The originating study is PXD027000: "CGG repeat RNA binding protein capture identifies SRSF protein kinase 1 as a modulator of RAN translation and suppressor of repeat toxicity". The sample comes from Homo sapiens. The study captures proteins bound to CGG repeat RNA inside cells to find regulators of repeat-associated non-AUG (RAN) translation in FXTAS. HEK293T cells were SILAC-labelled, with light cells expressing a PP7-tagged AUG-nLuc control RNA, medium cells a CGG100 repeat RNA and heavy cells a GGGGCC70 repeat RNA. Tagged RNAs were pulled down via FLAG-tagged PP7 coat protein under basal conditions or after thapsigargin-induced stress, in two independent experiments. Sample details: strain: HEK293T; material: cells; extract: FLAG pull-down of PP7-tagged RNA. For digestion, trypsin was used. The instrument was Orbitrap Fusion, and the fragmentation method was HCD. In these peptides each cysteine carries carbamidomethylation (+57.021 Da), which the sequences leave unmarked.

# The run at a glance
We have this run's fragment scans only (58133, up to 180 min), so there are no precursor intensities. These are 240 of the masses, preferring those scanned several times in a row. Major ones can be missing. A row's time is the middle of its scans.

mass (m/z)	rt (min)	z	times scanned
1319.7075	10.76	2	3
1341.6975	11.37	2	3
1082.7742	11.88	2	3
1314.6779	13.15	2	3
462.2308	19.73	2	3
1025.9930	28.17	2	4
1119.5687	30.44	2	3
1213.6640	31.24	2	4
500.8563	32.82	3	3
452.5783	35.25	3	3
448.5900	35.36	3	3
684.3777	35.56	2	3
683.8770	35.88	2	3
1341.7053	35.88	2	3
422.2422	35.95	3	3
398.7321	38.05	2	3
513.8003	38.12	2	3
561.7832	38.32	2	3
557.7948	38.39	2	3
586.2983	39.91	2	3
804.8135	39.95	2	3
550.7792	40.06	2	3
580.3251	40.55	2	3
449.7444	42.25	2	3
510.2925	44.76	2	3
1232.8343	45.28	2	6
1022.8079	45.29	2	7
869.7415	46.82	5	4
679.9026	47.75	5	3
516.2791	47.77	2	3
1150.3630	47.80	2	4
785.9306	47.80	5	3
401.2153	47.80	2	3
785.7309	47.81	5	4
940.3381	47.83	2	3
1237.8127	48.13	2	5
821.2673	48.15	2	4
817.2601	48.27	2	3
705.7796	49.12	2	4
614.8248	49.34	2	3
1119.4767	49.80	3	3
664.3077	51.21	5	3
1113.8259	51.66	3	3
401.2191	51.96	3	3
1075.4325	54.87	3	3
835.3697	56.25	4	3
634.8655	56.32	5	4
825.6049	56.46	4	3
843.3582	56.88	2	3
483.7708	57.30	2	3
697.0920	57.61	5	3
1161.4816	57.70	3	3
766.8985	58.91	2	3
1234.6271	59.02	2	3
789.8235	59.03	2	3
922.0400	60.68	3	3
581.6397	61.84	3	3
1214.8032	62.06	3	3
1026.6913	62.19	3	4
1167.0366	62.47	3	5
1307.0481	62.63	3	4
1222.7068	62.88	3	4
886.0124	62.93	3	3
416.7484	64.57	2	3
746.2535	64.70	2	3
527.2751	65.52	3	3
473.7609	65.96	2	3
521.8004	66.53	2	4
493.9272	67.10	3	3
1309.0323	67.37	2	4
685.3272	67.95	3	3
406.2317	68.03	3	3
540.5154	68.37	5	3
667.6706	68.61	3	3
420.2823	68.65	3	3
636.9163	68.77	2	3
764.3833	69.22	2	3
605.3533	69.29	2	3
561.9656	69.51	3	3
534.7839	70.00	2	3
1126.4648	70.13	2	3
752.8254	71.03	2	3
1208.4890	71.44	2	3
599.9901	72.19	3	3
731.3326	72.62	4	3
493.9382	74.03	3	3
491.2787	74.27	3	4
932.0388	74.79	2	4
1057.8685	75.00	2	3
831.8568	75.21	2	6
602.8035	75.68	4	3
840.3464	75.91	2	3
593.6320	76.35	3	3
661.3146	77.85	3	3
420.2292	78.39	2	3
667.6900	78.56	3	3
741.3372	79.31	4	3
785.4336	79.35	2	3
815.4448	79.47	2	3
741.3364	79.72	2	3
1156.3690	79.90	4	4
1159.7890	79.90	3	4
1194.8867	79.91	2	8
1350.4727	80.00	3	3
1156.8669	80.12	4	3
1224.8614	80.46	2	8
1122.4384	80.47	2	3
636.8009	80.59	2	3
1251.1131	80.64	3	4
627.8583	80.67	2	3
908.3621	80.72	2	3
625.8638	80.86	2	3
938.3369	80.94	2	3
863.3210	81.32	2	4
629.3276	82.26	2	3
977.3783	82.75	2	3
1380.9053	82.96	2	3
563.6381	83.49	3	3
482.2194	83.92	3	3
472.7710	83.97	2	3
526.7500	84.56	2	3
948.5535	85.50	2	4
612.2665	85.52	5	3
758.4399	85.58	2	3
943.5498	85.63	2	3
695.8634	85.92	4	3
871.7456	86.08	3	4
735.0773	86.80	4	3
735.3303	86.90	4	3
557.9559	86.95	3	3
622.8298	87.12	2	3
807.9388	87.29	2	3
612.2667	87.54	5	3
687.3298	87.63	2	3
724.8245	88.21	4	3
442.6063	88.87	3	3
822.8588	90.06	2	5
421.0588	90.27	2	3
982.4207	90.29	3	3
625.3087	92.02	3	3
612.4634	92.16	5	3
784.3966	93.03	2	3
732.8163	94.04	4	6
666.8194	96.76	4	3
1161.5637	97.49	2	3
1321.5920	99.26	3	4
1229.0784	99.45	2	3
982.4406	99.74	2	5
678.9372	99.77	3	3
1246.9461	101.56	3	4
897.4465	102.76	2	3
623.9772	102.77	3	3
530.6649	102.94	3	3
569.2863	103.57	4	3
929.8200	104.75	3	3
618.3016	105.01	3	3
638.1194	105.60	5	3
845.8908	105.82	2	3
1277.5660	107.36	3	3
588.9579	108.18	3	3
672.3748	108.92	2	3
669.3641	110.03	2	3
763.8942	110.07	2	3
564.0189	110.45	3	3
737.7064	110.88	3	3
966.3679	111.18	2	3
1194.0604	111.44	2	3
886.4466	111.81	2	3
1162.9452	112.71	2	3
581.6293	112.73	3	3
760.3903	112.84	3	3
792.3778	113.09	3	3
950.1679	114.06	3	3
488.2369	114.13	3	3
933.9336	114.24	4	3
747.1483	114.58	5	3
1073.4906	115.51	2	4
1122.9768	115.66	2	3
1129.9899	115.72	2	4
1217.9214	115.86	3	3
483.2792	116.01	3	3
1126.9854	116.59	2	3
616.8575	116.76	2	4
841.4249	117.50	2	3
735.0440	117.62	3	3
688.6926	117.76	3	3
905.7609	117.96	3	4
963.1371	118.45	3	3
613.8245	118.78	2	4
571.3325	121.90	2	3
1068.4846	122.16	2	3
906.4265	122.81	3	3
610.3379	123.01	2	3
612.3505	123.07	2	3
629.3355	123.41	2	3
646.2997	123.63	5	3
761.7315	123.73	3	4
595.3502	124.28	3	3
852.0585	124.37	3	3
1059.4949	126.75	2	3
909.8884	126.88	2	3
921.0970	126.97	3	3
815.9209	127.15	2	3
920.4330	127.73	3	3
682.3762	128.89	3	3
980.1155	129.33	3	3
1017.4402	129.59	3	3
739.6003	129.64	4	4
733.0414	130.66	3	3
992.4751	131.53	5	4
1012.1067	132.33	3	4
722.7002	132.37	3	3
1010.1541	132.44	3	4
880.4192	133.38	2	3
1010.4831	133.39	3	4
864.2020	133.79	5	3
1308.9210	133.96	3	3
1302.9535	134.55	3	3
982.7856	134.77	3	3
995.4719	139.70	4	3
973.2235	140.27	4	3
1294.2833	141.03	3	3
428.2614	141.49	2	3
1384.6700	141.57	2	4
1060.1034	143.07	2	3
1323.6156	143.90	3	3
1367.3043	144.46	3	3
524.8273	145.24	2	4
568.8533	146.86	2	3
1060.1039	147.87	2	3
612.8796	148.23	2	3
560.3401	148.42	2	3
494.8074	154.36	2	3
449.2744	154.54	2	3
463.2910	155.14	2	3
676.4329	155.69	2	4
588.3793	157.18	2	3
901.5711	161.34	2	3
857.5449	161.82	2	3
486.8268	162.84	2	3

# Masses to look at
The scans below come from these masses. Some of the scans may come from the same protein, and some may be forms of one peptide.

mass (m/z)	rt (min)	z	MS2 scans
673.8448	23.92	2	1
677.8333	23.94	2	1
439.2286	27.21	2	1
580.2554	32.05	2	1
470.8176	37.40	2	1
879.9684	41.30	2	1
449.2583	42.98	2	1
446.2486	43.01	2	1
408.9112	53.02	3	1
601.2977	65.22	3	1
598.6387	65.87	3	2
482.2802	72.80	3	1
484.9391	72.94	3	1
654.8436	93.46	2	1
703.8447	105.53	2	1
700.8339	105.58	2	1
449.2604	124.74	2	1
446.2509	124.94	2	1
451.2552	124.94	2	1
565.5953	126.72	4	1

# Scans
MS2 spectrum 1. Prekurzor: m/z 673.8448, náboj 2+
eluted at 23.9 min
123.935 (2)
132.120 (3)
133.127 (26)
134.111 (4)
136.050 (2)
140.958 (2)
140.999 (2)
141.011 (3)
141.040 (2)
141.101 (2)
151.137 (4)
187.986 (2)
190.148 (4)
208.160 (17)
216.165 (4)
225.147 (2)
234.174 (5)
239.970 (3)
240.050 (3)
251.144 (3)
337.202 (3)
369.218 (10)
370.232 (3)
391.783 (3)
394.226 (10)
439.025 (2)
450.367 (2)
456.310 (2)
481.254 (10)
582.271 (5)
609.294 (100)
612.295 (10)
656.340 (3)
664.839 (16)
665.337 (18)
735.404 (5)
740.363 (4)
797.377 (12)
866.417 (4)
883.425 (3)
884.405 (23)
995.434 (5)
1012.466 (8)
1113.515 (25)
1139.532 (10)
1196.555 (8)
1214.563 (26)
Suggested sequence: K[Label:2H(4)]TTQSGQMSGEGK[Label:2H(4)], probability 0.99
From: Cleavage and polyadenylation specificity factor subunit 6 (CPSF6, Q16630)
Ion assignments: 151.137 y_1, 208.160 y_2, 337.202 y_3, 394.226 y_4, 481.254 y_5, 612.295 y_6, 740.363 y_7, 797.377 y_8, 884.405 y_9, 1012.466 y_10, 1113.515 y_11, 1214.563 y_12, 234.174 b_2, 735.404 b_7, 1139.532 b_11, 1196.555 b_12, 133.127 y_1-H2O, 134.111 y_1-NH3, 190.148 y_2-H2O, 995.434 y_10-NH3, 216.165 b_2-H2O, 664.839 precursor-H2O++, 665.337 precursor-NH3++

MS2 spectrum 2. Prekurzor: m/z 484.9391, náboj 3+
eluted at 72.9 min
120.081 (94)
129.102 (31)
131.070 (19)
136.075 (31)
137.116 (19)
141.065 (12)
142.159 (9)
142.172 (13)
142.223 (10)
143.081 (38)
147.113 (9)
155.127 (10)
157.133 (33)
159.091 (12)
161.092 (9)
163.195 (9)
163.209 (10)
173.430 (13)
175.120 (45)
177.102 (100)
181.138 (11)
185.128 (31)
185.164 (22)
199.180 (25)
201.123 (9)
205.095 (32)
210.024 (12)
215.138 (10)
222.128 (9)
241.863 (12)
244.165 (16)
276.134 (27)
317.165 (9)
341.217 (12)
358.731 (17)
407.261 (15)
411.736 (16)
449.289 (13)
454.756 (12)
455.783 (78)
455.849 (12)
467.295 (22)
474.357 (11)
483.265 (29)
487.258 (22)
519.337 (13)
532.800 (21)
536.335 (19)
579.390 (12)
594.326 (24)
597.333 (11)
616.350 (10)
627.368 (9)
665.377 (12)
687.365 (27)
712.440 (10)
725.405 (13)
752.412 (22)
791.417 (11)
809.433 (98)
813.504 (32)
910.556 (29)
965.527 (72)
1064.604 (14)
Suggested sequence: GFALVGVGSEASSK[Label:13C(6)15N(2)]K[Label:13C(6)15N(2)], probability 0.99
From: Cleavage and polyadenylation specificity factor subunit 6 (CPSF6, Q16630)
Ion assignments: 155.127 y_1, 536.335 y_5, 665.377 y_6, 752.412 y_7, 809.433 y_8, 454.756 y_9++, 965.527 y_10, 483.265 y_10++, 1064.604 y_11, 532.800 y_11++, 205.095 b_2, 276.134 b_3, 137.116 y_1-H2O, 791.417 y_8-H2O, 616.350 y_13-NH3++, 177.102 a_2, 341.217 internal-ALVG, 120.081 immonium F

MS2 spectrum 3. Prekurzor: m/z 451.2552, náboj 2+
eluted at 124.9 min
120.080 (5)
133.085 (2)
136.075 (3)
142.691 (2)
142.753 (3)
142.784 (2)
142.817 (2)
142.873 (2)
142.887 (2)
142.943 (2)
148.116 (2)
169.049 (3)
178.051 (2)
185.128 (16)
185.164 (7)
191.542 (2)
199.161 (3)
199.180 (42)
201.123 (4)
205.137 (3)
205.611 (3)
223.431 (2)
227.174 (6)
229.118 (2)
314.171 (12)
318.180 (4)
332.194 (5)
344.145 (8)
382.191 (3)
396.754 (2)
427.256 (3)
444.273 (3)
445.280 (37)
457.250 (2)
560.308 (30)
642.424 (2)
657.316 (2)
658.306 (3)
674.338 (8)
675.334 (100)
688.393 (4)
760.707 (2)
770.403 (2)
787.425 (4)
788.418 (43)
Suggested sequence: LLDDLFR[Label:13C(6)15N(4)], probability 0.99
From: Apoptotic chromatin condensation inducer in the nucleus (ACIN1, Q9UKV3)
Ion assignments: 185.128 y_1, 332.194 y_2, 445.280 y_3, 560.308 y_4, 675.334 y_5, 788.418 y_6, 227.174 b_2, 658.306 y_5-NH3, 770.403 y_6-H2O, 199.180 a_2, 201.123 internal-LD-CO, 229.118 internal-LD, 344.145 internal-LDD, 120.080 immonium F

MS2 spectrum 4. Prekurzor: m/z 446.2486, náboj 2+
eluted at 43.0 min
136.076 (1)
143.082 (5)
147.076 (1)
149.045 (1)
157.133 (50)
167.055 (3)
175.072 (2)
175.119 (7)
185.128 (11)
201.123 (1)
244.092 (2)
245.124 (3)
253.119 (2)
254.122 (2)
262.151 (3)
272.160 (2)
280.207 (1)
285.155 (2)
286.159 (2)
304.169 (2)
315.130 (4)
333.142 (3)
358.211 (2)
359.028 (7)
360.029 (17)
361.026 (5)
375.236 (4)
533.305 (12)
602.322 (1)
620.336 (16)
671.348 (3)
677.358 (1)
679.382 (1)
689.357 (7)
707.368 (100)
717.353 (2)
Suggested sequence: AISSSAISR, probability 0.99
From: Cleavage and polyadenylation specificity factor subunit 6 (CPSF6, Q16630)
Ion assignments: 175.119 y_1, 262.151 y_2, 375.236 y_3, 533.305 y_5, 620.336 y_6, 707.368 y_7, 185.128 b_2, 272.160 b_3, 245.124 y_2-NH3, 358.211 y_3-NH3, 602.322 y_6-H2O, 689.357 y_7-H2O, 157.133 a_2, 147.076 internal-SS-CO, 175.072 internal-SS, 201.123 internal-IS, 333.142 internal-SSSA

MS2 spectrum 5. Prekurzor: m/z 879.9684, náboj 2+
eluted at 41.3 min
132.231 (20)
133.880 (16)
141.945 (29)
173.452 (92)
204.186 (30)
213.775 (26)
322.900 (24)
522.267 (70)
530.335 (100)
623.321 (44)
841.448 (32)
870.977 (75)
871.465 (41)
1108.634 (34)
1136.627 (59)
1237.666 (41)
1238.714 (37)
Suggested sequence: R[Label:13C(6)]ELHGQNPVVTPCNK[Label:2H(4)], probability 0.60
From: Cleavage and polyadenylation specificity factor subunit 6 (CPSF6, Q16630), if the peptide is right
Ion assignments: 522.267 y_4, 623.321 y_5, 841.448 b_7, 1136.627 b_10, 1237.666 b_11, 1108.634 a_10, 870.977 precursor-H2O++, 871.465 precursor-NH3++

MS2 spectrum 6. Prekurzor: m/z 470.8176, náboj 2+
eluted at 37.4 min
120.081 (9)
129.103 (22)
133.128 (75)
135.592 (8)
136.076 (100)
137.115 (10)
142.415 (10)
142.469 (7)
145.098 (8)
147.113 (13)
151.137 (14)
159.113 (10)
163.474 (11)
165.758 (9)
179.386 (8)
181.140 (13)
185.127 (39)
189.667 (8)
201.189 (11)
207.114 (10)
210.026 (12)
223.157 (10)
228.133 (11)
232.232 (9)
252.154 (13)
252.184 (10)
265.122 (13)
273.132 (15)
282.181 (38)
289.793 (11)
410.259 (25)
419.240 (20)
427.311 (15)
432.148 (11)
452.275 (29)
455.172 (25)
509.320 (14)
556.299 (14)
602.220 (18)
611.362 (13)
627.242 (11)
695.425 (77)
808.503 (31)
Suggested sequence: K[Label:2H(4)]ISVVSATK[Label:2H(4)], probability 0.99
From: Apoptotic chromatin condensation inducer in the nucleus (ACIN1, Q9UKV3)
Ion assignments: 151.137 y_1, 252.184 y_2, 509.320 y_5, 695.425 y_7, 808.503 y_8, 133.128 y_1-H2O

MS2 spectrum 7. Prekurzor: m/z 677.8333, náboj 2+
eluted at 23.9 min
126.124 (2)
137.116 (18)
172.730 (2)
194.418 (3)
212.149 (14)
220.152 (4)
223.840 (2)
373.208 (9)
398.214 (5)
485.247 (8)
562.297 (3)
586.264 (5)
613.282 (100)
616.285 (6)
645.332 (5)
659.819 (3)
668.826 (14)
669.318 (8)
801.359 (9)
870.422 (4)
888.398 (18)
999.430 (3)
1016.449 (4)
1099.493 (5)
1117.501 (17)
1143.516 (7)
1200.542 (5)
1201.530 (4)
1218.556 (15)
Suggested sequence: K[Label:13C(6)15N(2)]TTQSGQMSGEGK[Label:13C(6)15N(2)], probability 0.99
From: Cleavage and polyadenylation specificity factor subunit 6 (CPSF6, Q16630)
Ion assignments: 212.149 y_2, 398.214 y_4, 485.247 y_5, 616.285 y_6, 801.359 y_8, 888.398 y_9, 1016.449 y_10, 1117.501 y_11, 1218.556 y_12, 870.422 b_8, 1143.516 b_11, 1200.542 b_12, 137.116 y_1-H2O, 999.430 y_10-NH3, 1099.493 y_11-H2O, 1201.530 y_12-NH3, 220.152 b_2-H2O, 668.826 precursor-H2O++, 669.318 precursor-NH3++

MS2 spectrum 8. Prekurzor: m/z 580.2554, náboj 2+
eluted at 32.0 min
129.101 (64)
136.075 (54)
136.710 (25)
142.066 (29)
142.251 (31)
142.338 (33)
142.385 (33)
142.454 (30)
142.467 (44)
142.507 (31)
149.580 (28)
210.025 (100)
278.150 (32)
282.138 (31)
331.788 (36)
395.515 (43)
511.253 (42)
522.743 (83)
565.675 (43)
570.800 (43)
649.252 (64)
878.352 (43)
Suggested sequence: DR[Label:13C(6)15N(4)]HDDYYR[Label:13C(6)15N(4)], probability 0.25
From: Cleavage and polyadenylation specificity factor subunit 6 (CPSF6, Q16630), if the peptide is right
Ion assignments: 511.253 y_3, 878.352 y_6, 522.743 y_7++, 282.138 b_2, 649.252 b_5, 136.075 immonium Y

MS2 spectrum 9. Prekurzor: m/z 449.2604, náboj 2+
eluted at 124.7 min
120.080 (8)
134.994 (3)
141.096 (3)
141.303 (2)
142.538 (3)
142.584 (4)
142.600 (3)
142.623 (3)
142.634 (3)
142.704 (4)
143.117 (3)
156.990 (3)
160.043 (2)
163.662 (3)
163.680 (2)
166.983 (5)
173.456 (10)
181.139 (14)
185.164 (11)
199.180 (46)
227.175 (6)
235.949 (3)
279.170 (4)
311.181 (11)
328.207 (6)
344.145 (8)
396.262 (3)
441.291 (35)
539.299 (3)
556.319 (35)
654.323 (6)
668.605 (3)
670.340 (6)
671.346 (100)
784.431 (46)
Relative to scan 3, the neutral mass is about 3.99 Da lighter. The peaks in common include scan 3's b_2. Moved by the same mass: scan 3's y_1 to 181.139, y_2 to 328.207, y_3 to 441.291, y_4 to 556.319, y_5 to 671.346.
Suggested sequence: LLDDLFR[Label:13C(6)], probability 0.99
From: Apoptotic chromatin condensation inducer in the nucleus (ACIN1, Q9UKV3)
Ion assignments: 181.139 y_1, 328.207 y_2, 441.291 y_3, 556.319 y_4, 671.346 y_5, 784.431 y_6, 227.175 b_2, 311.181 y_2-NH3, 654.323 y_5-NH3, 199.180 a_2, 344.145 internal-LDD, 120.080 immonium F

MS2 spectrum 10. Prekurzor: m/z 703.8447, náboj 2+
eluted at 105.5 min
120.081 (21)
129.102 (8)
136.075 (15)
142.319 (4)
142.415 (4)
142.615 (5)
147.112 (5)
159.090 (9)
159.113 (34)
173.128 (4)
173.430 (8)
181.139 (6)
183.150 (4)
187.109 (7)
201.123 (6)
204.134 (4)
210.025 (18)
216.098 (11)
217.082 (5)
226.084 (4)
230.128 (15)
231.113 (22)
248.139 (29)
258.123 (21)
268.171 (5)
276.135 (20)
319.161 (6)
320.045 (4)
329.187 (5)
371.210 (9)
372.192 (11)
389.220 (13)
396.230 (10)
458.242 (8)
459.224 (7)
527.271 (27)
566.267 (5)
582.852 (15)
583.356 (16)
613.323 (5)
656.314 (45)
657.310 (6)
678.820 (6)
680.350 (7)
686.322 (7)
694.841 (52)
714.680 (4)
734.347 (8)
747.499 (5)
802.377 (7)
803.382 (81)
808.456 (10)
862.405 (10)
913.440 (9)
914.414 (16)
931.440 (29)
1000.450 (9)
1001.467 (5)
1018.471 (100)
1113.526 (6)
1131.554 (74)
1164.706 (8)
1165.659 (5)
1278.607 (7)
Suggested sequence: QFLSQFEMQSR[Label:13C(6)], probability 0.99
From: Cleavage and polyadenylation specificity factor subunit 6 (CPSF6, Q16630)
Ion assignments: 181.139 y_1, 268.171 y_2, 396.230 y_3, 527.271 y_4, 656.314 y_5, 803.382 y_6, 931.440 y_7, 1018.471 y_8, 1131.554 y_9, 276.135 b_2, 389.220 b_3, 914.414 y_7-NH3, 258.123 b_2-H2O, 371.210 b_3-H2O, 372.192 b_3-NH3, 458.242 b_4-H2O, 459.224 b_4-NH3, 734.347 b_6-NH3, 862.405 b_7-H2O, 248.139 a_2, 694.841 precursor-H2O++, 173.128 internal-LS-CO, 201.123 internal-LS, 216.098 internal-SQ, 120.081 immonium F

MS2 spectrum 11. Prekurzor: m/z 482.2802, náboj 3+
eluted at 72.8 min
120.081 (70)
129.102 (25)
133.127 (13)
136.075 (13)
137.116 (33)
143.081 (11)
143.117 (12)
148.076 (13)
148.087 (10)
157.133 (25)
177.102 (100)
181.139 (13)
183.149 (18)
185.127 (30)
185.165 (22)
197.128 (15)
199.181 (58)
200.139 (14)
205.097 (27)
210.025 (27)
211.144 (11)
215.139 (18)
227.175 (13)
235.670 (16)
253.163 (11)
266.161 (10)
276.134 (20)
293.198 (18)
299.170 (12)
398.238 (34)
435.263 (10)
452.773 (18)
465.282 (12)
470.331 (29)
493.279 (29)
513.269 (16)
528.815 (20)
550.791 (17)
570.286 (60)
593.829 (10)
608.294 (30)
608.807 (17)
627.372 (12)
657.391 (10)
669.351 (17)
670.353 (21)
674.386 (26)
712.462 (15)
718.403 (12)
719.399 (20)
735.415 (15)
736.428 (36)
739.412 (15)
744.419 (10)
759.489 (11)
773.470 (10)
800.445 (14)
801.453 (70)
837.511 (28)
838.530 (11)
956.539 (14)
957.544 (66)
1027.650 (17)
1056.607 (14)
Compared with scan 2, the neutral mass is about 7.98 Da lighter. The peaks in common include that scan's b_2 and b_3. Moved by the same mass, divided by the ion's charge: that scan's y_8 to 801.453, y_10 to 957.544, y_11 to 1056.607, y_11++ to 528.815.
Suggested sequence: GFALVGVGSEASSK[Label:2H(4)]K[Label:2H(4)], probability 0.60
From: Cleavage and polyadenylation specificity factor subunit 6 (CPSF6, Q16630), if the peptide is right
Ion assignments: 801.453 y_8, 957.544 y_10, 1056.607 y_11, 528.815 y_11++, 205.097 b_2, 276.134 b_3, 133.127 y_1-H2O, 177.102 a_2, 120.081 immonium F

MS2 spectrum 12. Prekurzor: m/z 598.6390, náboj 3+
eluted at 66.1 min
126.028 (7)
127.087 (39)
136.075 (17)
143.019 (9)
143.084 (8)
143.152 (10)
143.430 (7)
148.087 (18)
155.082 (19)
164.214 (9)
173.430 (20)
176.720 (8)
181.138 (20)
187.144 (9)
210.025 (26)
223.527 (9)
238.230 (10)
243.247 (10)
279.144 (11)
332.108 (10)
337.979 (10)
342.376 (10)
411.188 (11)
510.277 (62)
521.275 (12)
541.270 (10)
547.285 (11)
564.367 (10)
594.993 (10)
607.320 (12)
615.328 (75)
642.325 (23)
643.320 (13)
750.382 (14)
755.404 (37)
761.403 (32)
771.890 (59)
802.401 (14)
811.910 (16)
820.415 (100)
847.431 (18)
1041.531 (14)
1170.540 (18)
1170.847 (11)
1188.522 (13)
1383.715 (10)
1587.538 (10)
Suggested sequence: GPPPTDPYGR[Label:13C(6)]PPPYDR[Label:13C(6)], probability 0.85
From: Cleavage and polyadenylation specificity factor subunit 6 (CPSF6, Q16630)
Ion assignments: 181.138 y_1, 750.382 y_6, 615.328 y_10++, 771.890 y_13++, 820.415 y_14++, 155.082 b_2, 279.144 y_2-NH3, 811.910 y_14-NH3++, 127.087 a_2, 411.188 internal-PPTD, 136.075 immonium Y

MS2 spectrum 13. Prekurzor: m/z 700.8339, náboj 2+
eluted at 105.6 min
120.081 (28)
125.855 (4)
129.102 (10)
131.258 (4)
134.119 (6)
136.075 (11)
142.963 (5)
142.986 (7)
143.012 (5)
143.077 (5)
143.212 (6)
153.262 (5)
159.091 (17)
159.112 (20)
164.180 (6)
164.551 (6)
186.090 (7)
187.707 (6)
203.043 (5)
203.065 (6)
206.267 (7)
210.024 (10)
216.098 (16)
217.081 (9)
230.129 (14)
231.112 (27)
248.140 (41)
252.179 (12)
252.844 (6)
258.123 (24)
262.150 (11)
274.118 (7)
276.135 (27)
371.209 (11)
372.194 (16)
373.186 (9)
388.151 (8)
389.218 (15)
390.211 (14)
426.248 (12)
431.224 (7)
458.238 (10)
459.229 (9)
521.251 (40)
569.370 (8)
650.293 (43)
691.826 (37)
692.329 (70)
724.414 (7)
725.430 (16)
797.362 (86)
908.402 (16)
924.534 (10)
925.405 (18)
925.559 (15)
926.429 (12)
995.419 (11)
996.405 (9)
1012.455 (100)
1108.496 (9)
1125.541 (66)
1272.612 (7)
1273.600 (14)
Compared with scan 10, the neutral mass is about 6.02 Da lighter. The peaks in common include that scan's b_2 and b_3. Moved by the same mass: that scan's y_2 to 262.150, y_3 to 390.211, y_4 to 521.251, y_5 to 650.293, y_6 to 797.362.
Suggested sequence: QFLSQFEMQSR, probability 0.99
From: Cleavage and polyadenylation specificity factor subunit 6 (CPSF6, Q16630)
Ion assignments: 262.150 y_2, 390.211 y_3, 521.251 y_4, 650.293 y_5, 797.362 y_6, 1012.455 y_8, 1125.541 y_9, 1272.612 y_10, 276.135 b_2, 389.218 b_3, 373.186 y_3-NH3, 908.402 y_7-NH3, 995.419 y_8-NH3, 258.123 b_2-H2O, 371.209 b_3-H2O, 372.194 b_3-NH3, 458.238 b_4-H2O, 459.229 b_4-NH3, 248.140 a_2, 691.826 precursor-H2O++, 692.329 precursor-NH3++, 216.098 internal-SQ, 120.081 immonium F

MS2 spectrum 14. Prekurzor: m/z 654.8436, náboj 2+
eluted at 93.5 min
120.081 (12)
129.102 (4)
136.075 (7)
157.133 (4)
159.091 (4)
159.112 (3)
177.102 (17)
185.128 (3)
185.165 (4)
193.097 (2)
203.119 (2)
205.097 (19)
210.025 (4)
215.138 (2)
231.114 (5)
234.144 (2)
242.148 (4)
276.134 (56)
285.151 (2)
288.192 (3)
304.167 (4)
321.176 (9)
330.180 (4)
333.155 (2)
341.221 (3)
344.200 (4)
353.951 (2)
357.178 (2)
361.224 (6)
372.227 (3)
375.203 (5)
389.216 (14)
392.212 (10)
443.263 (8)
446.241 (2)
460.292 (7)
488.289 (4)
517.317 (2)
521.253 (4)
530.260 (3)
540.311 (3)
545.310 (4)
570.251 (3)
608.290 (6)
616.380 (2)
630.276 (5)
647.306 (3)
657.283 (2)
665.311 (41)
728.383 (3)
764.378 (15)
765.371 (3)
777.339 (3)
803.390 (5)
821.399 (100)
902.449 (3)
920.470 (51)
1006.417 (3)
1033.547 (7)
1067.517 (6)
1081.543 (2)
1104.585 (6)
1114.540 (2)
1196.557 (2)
Compared with scan 2, the neutral mass is about 144.12 Da lighter. The peaks in common include that scan's b_2 and b_3. Moved by the same mass: that scan's y_5 to 392.212 (y_4 here), y_6 to 521.253 (y_5 here), y_7 to 608.290 (y_6 here), y_8 to 665.311 (y_7 here), y_10 to 821.399 (y_9 here).
Suggested sequence: GFALVGVGSEASSK, probability 0.99
From: Cleavage and polyadenylation specificity factor subunit 6 (CPSF6, Q16630)
Ion assignments: 234.144 y_2, 321.176 y_3, 392.212 y_4, 521.253 y_5, 608.290 y_6, 665.311 y_7, 333.155 y_7++, 764.378 y_8, 821.399 y_9, 920.470 y_10, 1033.547 y_11, 1104.585 y_12, 205.097 b_2, 276.134 b_3, 389.216 b_4, 488.289 b_5, 545.310 b_6, 129.102 y_1-H2O, 647.306 y_7-H2O, 803.390 y_9-H2O, 902.449 y_10-H2O, 177.102 a_2, 361.224 a_4, 460.292 a_5, 157.133 internal-AL-CO, 185.128 internal-AL, 120.081 immonium F

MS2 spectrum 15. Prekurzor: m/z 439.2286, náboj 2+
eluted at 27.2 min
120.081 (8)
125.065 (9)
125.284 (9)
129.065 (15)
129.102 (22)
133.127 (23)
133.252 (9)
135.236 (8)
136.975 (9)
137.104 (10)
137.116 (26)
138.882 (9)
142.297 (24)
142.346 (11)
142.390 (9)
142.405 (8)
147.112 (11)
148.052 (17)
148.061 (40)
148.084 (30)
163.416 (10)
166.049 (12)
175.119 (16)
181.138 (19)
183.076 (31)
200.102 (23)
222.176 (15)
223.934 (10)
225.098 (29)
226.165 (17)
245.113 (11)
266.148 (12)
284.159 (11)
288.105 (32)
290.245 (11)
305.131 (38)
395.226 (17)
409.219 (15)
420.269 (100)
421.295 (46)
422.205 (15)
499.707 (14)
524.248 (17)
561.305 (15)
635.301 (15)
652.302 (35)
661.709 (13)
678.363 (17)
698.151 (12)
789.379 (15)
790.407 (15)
Suggested sequence: not identified

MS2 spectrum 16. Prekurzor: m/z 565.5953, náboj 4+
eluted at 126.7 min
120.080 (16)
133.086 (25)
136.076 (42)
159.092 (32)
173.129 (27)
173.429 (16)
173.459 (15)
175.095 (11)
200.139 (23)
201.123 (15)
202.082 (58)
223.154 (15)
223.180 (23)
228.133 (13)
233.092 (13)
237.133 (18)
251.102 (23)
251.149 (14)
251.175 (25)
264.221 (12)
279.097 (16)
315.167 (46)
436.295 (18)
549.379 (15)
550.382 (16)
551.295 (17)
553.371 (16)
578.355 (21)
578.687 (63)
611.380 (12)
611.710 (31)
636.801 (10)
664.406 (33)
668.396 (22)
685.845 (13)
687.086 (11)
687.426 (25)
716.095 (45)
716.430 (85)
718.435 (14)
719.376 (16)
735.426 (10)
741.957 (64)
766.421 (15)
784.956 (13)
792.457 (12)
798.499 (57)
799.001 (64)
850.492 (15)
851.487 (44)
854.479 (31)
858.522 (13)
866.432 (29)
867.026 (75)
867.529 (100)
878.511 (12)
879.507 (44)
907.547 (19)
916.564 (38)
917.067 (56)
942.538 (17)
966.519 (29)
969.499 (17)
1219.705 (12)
Suggested sequence: ISNIVHISNLVR[Label:13C(6)]PFTLGQLK[Label:2H(4)], probability 0.80
From: Apoptotic chromatin condensation inducer in the nucleus (ACIN1, Q9UKV3), if the peptide is right
Ion assignments: 264.221 y_2, 907.547 y_8, 741.957 y_13++, 798.499 y_14++, 867.026 y_15++, 578.355 y_15+++, 916.564 y_16++, 611.380 y_16+++, 687.086 y_18+++, 716.095 y_19+++, 201.123 b_2, 315.167 b_3, 858.522 y_15-NH3++, 668.396 b_12-NH3++, 716.430 b_13-H2O++, 173.129 a_2, 120.080 immonium F, 687.426 y_18+++ iso1, 799.001 y_14++ iso1, 867.529 y_15++ iso1, 917.067 y_16++ iso1

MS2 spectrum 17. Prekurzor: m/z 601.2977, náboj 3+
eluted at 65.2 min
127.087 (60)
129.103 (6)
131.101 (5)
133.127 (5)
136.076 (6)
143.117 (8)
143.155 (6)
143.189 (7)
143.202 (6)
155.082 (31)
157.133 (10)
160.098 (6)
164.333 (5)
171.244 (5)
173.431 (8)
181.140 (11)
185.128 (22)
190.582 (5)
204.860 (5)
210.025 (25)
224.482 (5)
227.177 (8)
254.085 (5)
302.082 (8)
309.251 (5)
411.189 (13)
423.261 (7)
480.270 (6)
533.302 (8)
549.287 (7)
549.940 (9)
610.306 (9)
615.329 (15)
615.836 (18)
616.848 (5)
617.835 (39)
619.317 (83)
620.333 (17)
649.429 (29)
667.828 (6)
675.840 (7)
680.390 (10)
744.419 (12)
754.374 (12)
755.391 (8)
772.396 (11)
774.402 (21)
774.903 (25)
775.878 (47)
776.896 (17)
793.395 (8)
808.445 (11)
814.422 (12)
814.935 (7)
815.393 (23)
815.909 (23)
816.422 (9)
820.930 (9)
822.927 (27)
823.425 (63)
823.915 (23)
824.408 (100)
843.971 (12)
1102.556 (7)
Relative to scan 12, this peptide measures about 7.98 Da heavier. Recurring here: scan 12's b_2. Moved by the same mass, divided by the ion's charge: that scan's y_10++ to 619.317, y_13++ to 775.878, y_14++ to 824.408.
Suggested sequence: GPPPTDPYGR[Label:13C(6)15N(4)]PPPYDR[Label:13C(6)15N(4)], probability 0.75
From: Cleavage and polyadenylation specificity factor subunit 6 (CPSF6, Q16630), if the peptide is right
Ion assignments: 185.128 y_1, 754.374 y_6, 619.317 y_10++, 775.878 y_13++, 824.408 y_14++, 549.940 y_14+++, 155.082 b_2, 610.306 y_10-H2O++, 667.828 y_11-H2O++, 815.393 y_14-H2O++, 127.087 a_2, 411.189 internal-PPTD, 136.076 immonium Y

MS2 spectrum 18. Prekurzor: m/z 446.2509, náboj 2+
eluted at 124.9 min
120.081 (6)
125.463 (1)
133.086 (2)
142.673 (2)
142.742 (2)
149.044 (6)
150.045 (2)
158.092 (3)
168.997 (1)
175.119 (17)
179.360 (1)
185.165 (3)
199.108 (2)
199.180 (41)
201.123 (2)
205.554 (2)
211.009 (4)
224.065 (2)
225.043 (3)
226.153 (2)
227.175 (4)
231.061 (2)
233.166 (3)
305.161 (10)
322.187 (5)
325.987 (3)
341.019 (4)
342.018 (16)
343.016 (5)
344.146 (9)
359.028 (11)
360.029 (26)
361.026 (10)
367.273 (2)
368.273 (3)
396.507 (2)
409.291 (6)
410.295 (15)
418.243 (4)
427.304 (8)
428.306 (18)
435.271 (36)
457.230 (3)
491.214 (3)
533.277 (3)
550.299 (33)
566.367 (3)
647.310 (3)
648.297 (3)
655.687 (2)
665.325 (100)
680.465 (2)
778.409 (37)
Compared with scan 9, this peptide measures about 6.02 Da lighter. The peaks in common include scan 9's b_2. Shifted by that mass: scan 9's y_1 to 175.119, y_2 to 322.187, y_3 to 435.271, y_4 to 550.299, y_5 to 665.325.
Suggested sequence: LLDDLFR, probability 0.99
From: Apoptotic chromatin condensation inducer in the nucleus (ACIN1, Q9UKV3)
Ion assignments: 175.119 y_1, 322.187 y_2, 435.271 y_3, 550.299 y_4, 665.325 y_5, 778.409 y_6, 227.175 b_2, 457.230 b_4, 158.092 y_1-NH3, 305.161 y_2-NH3, 418.243 y_3-NH3, 533.277 y_4-NH3, 647.310 y_5-H2O, 648.297 y_5-NH3, 199.180 a_2, 231.061 internal-DD, 344.146 internal-LDD, 491.214 internal-DDLF, 120.081 immonium F

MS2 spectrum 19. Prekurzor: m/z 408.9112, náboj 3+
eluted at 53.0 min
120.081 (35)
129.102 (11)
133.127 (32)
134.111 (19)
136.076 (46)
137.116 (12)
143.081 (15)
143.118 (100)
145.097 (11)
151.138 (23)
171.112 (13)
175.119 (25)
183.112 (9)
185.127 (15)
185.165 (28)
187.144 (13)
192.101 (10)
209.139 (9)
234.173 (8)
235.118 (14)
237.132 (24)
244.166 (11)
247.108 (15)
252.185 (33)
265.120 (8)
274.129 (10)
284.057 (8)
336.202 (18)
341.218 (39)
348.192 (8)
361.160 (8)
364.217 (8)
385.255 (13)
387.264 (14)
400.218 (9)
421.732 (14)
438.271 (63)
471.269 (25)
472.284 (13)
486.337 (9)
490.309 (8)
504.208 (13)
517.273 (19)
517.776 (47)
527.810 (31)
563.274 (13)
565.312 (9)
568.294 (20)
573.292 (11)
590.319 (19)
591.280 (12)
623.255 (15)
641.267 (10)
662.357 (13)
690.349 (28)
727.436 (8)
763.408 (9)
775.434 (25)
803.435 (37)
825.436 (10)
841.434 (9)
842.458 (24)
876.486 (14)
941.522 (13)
Suggested sequence: GLLVDR[Label:13C(6)]PSETK[Label:2H(4)], probability 0.99
From: Apoptotic chromatin condensation inducer in the nucleus (ACIN1, Q9UKV3)
Ion assignments: 151.138 y_1, 252.185 y_2, 565.312 y_5, 727.436 y_6, 364.217 y_6++, 842.458 y_7, 421.732 y_7++, 941.522 y_8, 471.269 y_8++, 527.810 y_9++, 171.112 b_2, 133.127 y_1-H2O, 134.111 y_1-NH3, 234.173 y_2-H2O, 825.436 y_7-NH3, 143.118 a_2, 490.309 internal-LVDR[Label:13C(6)]

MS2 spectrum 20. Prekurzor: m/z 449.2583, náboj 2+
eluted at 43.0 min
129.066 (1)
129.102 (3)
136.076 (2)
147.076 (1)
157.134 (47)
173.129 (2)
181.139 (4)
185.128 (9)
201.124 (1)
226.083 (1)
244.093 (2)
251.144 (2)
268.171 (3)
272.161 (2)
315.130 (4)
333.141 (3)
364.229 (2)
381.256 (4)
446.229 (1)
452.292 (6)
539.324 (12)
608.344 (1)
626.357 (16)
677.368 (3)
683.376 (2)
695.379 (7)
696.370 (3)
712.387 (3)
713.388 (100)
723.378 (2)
Compared with scan 4, the neutral mass is about 6.02 Da heavier. Shared peaks include that scan's b_2 and b_3. Shifted by that mass: that scan's y_1 to 181.139, y_2 to 268.171, y_3 to 381.256, y_5 to 539.324, y_6 to 626.357.
Suggested sequence: AISSSAISR[Label:13C(6)], probability 0.99
From: Cleavage and polyadenylation specificity factor subunit 6 (CPSF6, Q16630)
Ion assignments: 181.139 y_1, 268.171 y_2, 381.256 y_3, 452.292 y_4, 539.324 y_5, 626.357 y_6, 713.388 y_7, 185.128 b_2, 272.161 b_3, 446.229 b_5, 251.144 y_2-NH3, 364.229 y_3-NH3, 608.344 y_6-H2O, 695.379 y_7-H2O, 157.134 a_2, 173.129 internal-IS-CO, 201.124 internal-IS, 333.141 internal-SSSA

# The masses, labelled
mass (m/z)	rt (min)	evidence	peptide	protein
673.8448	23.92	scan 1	K[Label:2H(4)]TTQSGQMSGEGK[Label:2H(4)]	CPSF6
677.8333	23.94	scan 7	K[Label:13C(6)15N(2)]TTQSGQMSGEGK[Label:13C(6)15N(2)]	CPSF6
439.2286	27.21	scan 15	no label	-
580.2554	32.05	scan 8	DR[Label:13C(6)15N(4)]HDDYYR[Label:13C(6)15N(4)] (only a guess)	CPSF6, if the peptide is right
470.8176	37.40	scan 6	K[Label:2H(4)]ISVVSATK[Label:2H(4)]	ACIN1
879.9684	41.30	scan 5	R[Label:13C(6)]ELHGQNPVVTPCNK[Label:2H(4)] (uncertain)	CPSF6, if the peptide is right
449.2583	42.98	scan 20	AISSSAISR[Label:13C(6)]	CPSF6
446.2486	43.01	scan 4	AISSSAISR	CPSF6
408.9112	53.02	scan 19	GLLVDR[Label:13C(6)]PSETK[Label:2H(4)]	ACIN1
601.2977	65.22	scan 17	GPPPTDPYGR[Label:13C(6)15N(4)]PPPYDR[Label:13C(6)15N(4)] (uncertain)	CPSF6, if the peptide is right
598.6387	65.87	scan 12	GPPPTDPYGR[Label:13C(6)]PPPYDR[Label:13C(6)]	CPSF6
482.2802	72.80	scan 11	GFALVGVGSEASSK[Label:2H(4)]K[Label:2H(4)] (uncertain)	CPSF6, if the peptide is right
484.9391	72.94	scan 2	GFALVGVGSEASSK[Label:13C(6)15N(2)]K[Label:13C(6)15N(2)]	CPSF6
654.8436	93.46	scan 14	GFALVGVGSEASSK	CPSF6
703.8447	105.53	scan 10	QFLSQFEMQSR[Label:13C(6)]	CPSF6
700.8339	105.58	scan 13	QFLSQFEMQSR	CPSF6
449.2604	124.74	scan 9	LLDDLFR[Label:13C(6)]	ACIN1
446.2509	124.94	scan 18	LLDDLFR	ACIN1
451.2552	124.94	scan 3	LLDDLFR[Label:13C(6)15N(4)]	ACIN1
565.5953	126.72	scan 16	ISNIVHISNLVR[Label:13C(6)]PFTLGQLK[Label:2H(4)] (uncertain)	ACIN1, if the peptide is right

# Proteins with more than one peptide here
- Scans 1, 2, 4, 7, 10, 12, 13, 14 and 20: 6 peptides of Cleavage and polyadenylation specificity factor subunit 6 (CPSF6, Q16630). These scans cover residues 125-139, 162-185, 377-392 and 423-431 of its 551 residues. Scans 5, 8, 11 and 17 may belong here too.
- Scans 3, 6, 9, 18 and 19: 3 peptides of Apoptotic chromatin condensation inducer in the nucleus (ACIN1, Q9UKV3). These scans cover residues 823-831, 1097-1107 and 1210-1216 of its 1341 residues. Scan 16 may belong here too.